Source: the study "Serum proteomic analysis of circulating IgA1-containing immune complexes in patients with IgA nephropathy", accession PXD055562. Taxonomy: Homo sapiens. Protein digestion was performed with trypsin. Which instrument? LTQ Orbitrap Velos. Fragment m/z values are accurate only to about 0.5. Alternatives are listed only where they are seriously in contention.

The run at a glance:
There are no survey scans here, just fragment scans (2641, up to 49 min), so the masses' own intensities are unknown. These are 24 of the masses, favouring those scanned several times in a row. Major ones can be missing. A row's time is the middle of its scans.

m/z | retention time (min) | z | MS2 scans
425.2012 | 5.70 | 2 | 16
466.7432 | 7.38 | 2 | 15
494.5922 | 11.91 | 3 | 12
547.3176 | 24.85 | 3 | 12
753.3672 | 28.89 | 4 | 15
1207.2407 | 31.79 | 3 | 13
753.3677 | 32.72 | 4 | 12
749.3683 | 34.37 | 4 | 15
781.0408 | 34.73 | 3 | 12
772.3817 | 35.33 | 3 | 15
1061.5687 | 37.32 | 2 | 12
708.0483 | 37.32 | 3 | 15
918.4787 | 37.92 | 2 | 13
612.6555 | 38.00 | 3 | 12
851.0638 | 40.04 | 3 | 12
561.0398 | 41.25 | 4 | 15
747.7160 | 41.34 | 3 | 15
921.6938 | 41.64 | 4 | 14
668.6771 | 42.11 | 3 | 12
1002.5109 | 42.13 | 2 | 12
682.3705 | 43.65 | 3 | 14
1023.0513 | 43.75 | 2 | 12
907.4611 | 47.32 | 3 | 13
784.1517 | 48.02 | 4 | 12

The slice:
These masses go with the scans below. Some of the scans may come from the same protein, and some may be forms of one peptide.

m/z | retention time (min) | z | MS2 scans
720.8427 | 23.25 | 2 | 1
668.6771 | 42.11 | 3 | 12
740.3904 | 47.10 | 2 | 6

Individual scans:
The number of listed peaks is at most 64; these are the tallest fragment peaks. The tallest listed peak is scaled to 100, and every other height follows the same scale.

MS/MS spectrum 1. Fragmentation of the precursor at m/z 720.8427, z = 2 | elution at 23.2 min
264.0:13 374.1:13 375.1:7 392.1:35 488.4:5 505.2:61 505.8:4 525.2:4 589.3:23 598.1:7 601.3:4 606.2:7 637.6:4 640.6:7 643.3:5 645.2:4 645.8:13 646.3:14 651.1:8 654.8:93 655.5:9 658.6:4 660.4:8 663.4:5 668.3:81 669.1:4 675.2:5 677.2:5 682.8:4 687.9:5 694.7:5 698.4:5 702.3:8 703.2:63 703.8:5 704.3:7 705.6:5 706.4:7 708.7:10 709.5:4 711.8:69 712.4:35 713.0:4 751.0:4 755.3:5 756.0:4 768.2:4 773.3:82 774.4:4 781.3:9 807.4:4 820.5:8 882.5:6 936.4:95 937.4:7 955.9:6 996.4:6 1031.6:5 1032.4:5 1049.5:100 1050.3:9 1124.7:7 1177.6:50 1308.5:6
Peaks accounted for: y2 +MN at 264.0; y3 +Q at 392.1; y4 +L at 505.2; y5 +Y at 668.3; y6 +L at 781.3; y7 +T at 882.5; y8 +N at 996.4; y10++ +SK at 606.2; y11++ +N at 663.4; b6 at 660.4; b7 +L at 773.3; b8 +Y at 936.4; b9 +L at 1049.5; b10 +Q at 1177.6; b10++ at 589.3; b11++ +M at 654.8; y3-H2O at 374.1; b7-H2O at 755.3; b9-H2O at 1031.6; b11-H2O++ at 645.8; precursor-H2O++ at 711.8; y5 iso1 at 669.1; b7 iso1 at 774.4; b8 iso1 at 937.4; b9 iso1 at 1050.3
Proposed peptides:
1. DNSKNTLYLQMN (near certain)
Protein: Immunoglobulin heavy variable 3-23 (IGHV3-23, P01764) (or a close relative)

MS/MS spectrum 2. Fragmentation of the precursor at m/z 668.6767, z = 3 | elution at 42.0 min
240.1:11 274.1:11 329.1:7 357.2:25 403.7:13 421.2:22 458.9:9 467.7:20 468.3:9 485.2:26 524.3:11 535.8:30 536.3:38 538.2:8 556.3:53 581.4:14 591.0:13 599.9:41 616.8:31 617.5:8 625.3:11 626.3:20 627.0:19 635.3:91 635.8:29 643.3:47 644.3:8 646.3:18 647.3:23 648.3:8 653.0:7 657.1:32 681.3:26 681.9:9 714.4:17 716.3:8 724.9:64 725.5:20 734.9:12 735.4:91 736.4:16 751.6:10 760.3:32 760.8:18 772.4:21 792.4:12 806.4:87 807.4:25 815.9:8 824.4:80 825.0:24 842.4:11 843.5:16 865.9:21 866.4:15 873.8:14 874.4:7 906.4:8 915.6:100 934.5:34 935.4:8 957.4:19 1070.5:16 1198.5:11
Peaks accounted for: y2 +VR at 274.1; y3 +F at 421.2; y4 +D at 536.3; y6 +AQ at 735.4; y7 +A at 806.4; y7++ at 403.7; y8 +Q at 934.5; y9++ +L at 524.3; y10++ +N at 581.4; y11++ +A at 616.8; y12++ +E at 681.3; y13++ +S at 724.9; y14++ +A at 760.3; y15++ +Q at 824.4; y16++ +V at 873.8; b4 at 357.2; b5 +Q at 485.2; b6 +A at 556.3; b7 +S at 643.3; b8 +E at 772.4; b9 +A at 843.5; b10 +N at 957.4; b11 +L at 1070.5; b11++ at 535.8; b12 +Q at 1198.5; b12++ at 599.9; b13++ +A at 635.3; b15++ +AQ at 734.9; b16++ +D at 792.4; b17++ +F at 865.9; b18++ +V at 915.6; y5-H2O at 646.3; y5-NH3 at 647.3; b3-H2O at 240.1; b6-H2O at 538.2; b7-H2O at 625.3; b18-H2O++ at 906.4; a4 at 329.1; b7-NH3 or b13-H2O++ at 626.3; b7 iso1 at 644.3; y5-NH3 iso1 at 648.3; y6 iso1 at 736.4; y7 iso1 at 807.4; y8 iso1 at 935.4
Proposed peptides:
1. GSLVQASEANLQAAQDFVR (near certain)
Protein: Inter-alpha-trypsin inhibitor heavy chain H1 (ITIH1, P19827)

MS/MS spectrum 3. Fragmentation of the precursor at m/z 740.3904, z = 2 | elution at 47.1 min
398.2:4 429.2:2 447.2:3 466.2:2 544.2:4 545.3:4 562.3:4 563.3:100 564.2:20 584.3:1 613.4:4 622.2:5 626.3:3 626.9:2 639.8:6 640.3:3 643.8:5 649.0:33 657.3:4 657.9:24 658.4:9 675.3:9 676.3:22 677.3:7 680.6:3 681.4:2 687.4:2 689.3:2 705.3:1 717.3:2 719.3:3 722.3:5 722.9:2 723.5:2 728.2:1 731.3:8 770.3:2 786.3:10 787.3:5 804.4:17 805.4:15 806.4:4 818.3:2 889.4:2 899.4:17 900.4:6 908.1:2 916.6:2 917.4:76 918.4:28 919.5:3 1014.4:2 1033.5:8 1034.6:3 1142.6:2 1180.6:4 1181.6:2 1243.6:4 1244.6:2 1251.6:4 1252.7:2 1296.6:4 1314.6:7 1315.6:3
Peaks accounted for: y4 at 466.2; y5 +P at 563.3; y6 +I at 676.3; y7 +E at 805.4; y9 +DL at 1033.5; y10 +F at 1180.6; y11 +A at 1251.6; y11++ at 626.3; b4 at 447.2; b5 +D at 562.3; b6 +L at 675.3; b7 +E at 804.4; b8 +I at 917.4; b9 +P at 1014.4; b10 +K at 1142.6; b11 +T at 1243.6; b12 +A at 1314.6; b12++ at 657.9; y5-H2O at 545.3; y6-H2O at 658.4; b4-H2O at 429.2; b5-H2O at 544.2; b6-H2O at 657.3; b7-H2O at 786.3; b8-H2O at 899.4; b12-H2O at 1296.6; b12-H2O++ at 649.0; a8 at 889.4; precursor-H2O++ at 731.3; y5 iso1 at 564.2; y6 iso1 at 677.3; y7 iso1 at 806.4; y9 iso1 at 1034.6; y10 iso1 at 1181.6; b11 iso1 at 1244.6; y11 iso1 at 1252.7; b12 iso1 at 1315.6
Proposed peptides:
1. EVAFDLEIPKTAF (near certain)
Protein: Inter-alpha-trypsin inhibitor heavy chain H1 (ITIH1, P19827)

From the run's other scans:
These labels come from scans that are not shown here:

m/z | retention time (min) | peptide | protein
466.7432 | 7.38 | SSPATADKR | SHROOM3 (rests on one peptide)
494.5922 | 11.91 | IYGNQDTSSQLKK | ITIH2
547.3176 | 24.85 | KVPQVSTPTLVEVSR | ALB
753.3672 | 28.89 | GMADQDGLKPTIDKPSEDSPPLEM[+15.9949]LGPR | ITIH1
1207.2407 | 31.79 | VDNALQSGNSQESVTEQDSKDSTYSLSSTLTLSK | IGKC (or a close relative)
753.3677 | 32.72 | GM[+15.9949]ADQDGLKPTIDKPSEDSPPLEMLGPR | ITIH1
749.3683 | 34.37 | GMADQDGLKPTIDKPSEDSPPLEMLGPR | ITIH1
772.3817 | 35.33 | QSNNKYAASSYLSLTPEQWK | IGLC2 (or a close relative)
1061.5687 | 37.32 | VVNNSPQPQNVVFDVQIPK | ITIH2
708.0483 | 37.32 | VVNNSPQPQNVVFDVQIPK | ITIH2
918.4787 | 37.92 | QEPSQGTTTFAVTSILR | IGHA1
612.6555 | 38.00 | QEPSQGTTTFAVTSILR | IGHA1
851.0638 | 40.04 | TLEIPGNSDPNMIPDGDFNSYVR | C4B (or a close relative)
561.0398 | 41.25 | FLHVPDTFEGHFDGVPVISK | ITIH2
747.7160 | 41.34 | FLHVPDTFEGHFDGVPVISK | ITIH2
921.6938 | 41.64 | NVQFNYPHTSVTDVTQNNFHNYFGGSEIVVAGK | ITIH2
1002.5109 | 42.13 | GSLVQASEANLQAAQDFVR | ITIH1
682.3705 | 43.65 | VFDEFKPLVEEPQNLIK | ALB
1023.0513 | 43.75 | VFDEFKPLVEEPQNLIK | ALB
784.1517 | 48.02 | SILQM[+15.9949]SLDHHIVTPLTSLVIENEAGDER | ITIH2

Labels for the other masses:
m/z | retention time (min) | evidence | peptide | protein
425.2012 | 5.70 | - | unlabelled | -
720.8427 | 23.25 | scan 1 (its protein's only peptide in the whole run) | DNSKNTLYLQMN | IGHV3-23 (or a close relative) (rests on one peptide)
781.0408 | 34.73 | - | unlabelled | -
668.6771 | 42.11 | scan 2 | GSLVQASEANLQAAQDFVR | ITIH1
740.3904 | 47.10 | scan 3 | EVAFDLEIPKTAF | ITIH1
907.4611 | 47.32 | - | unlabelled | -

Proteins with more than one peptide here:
- Scans 2 and 3: 2 peptides of Inter-alpha-trypsin inhibitor heavy chain H1 (ITIH1, P19827). These scans cover residues 84-96 and 342-360 of its 911 residues.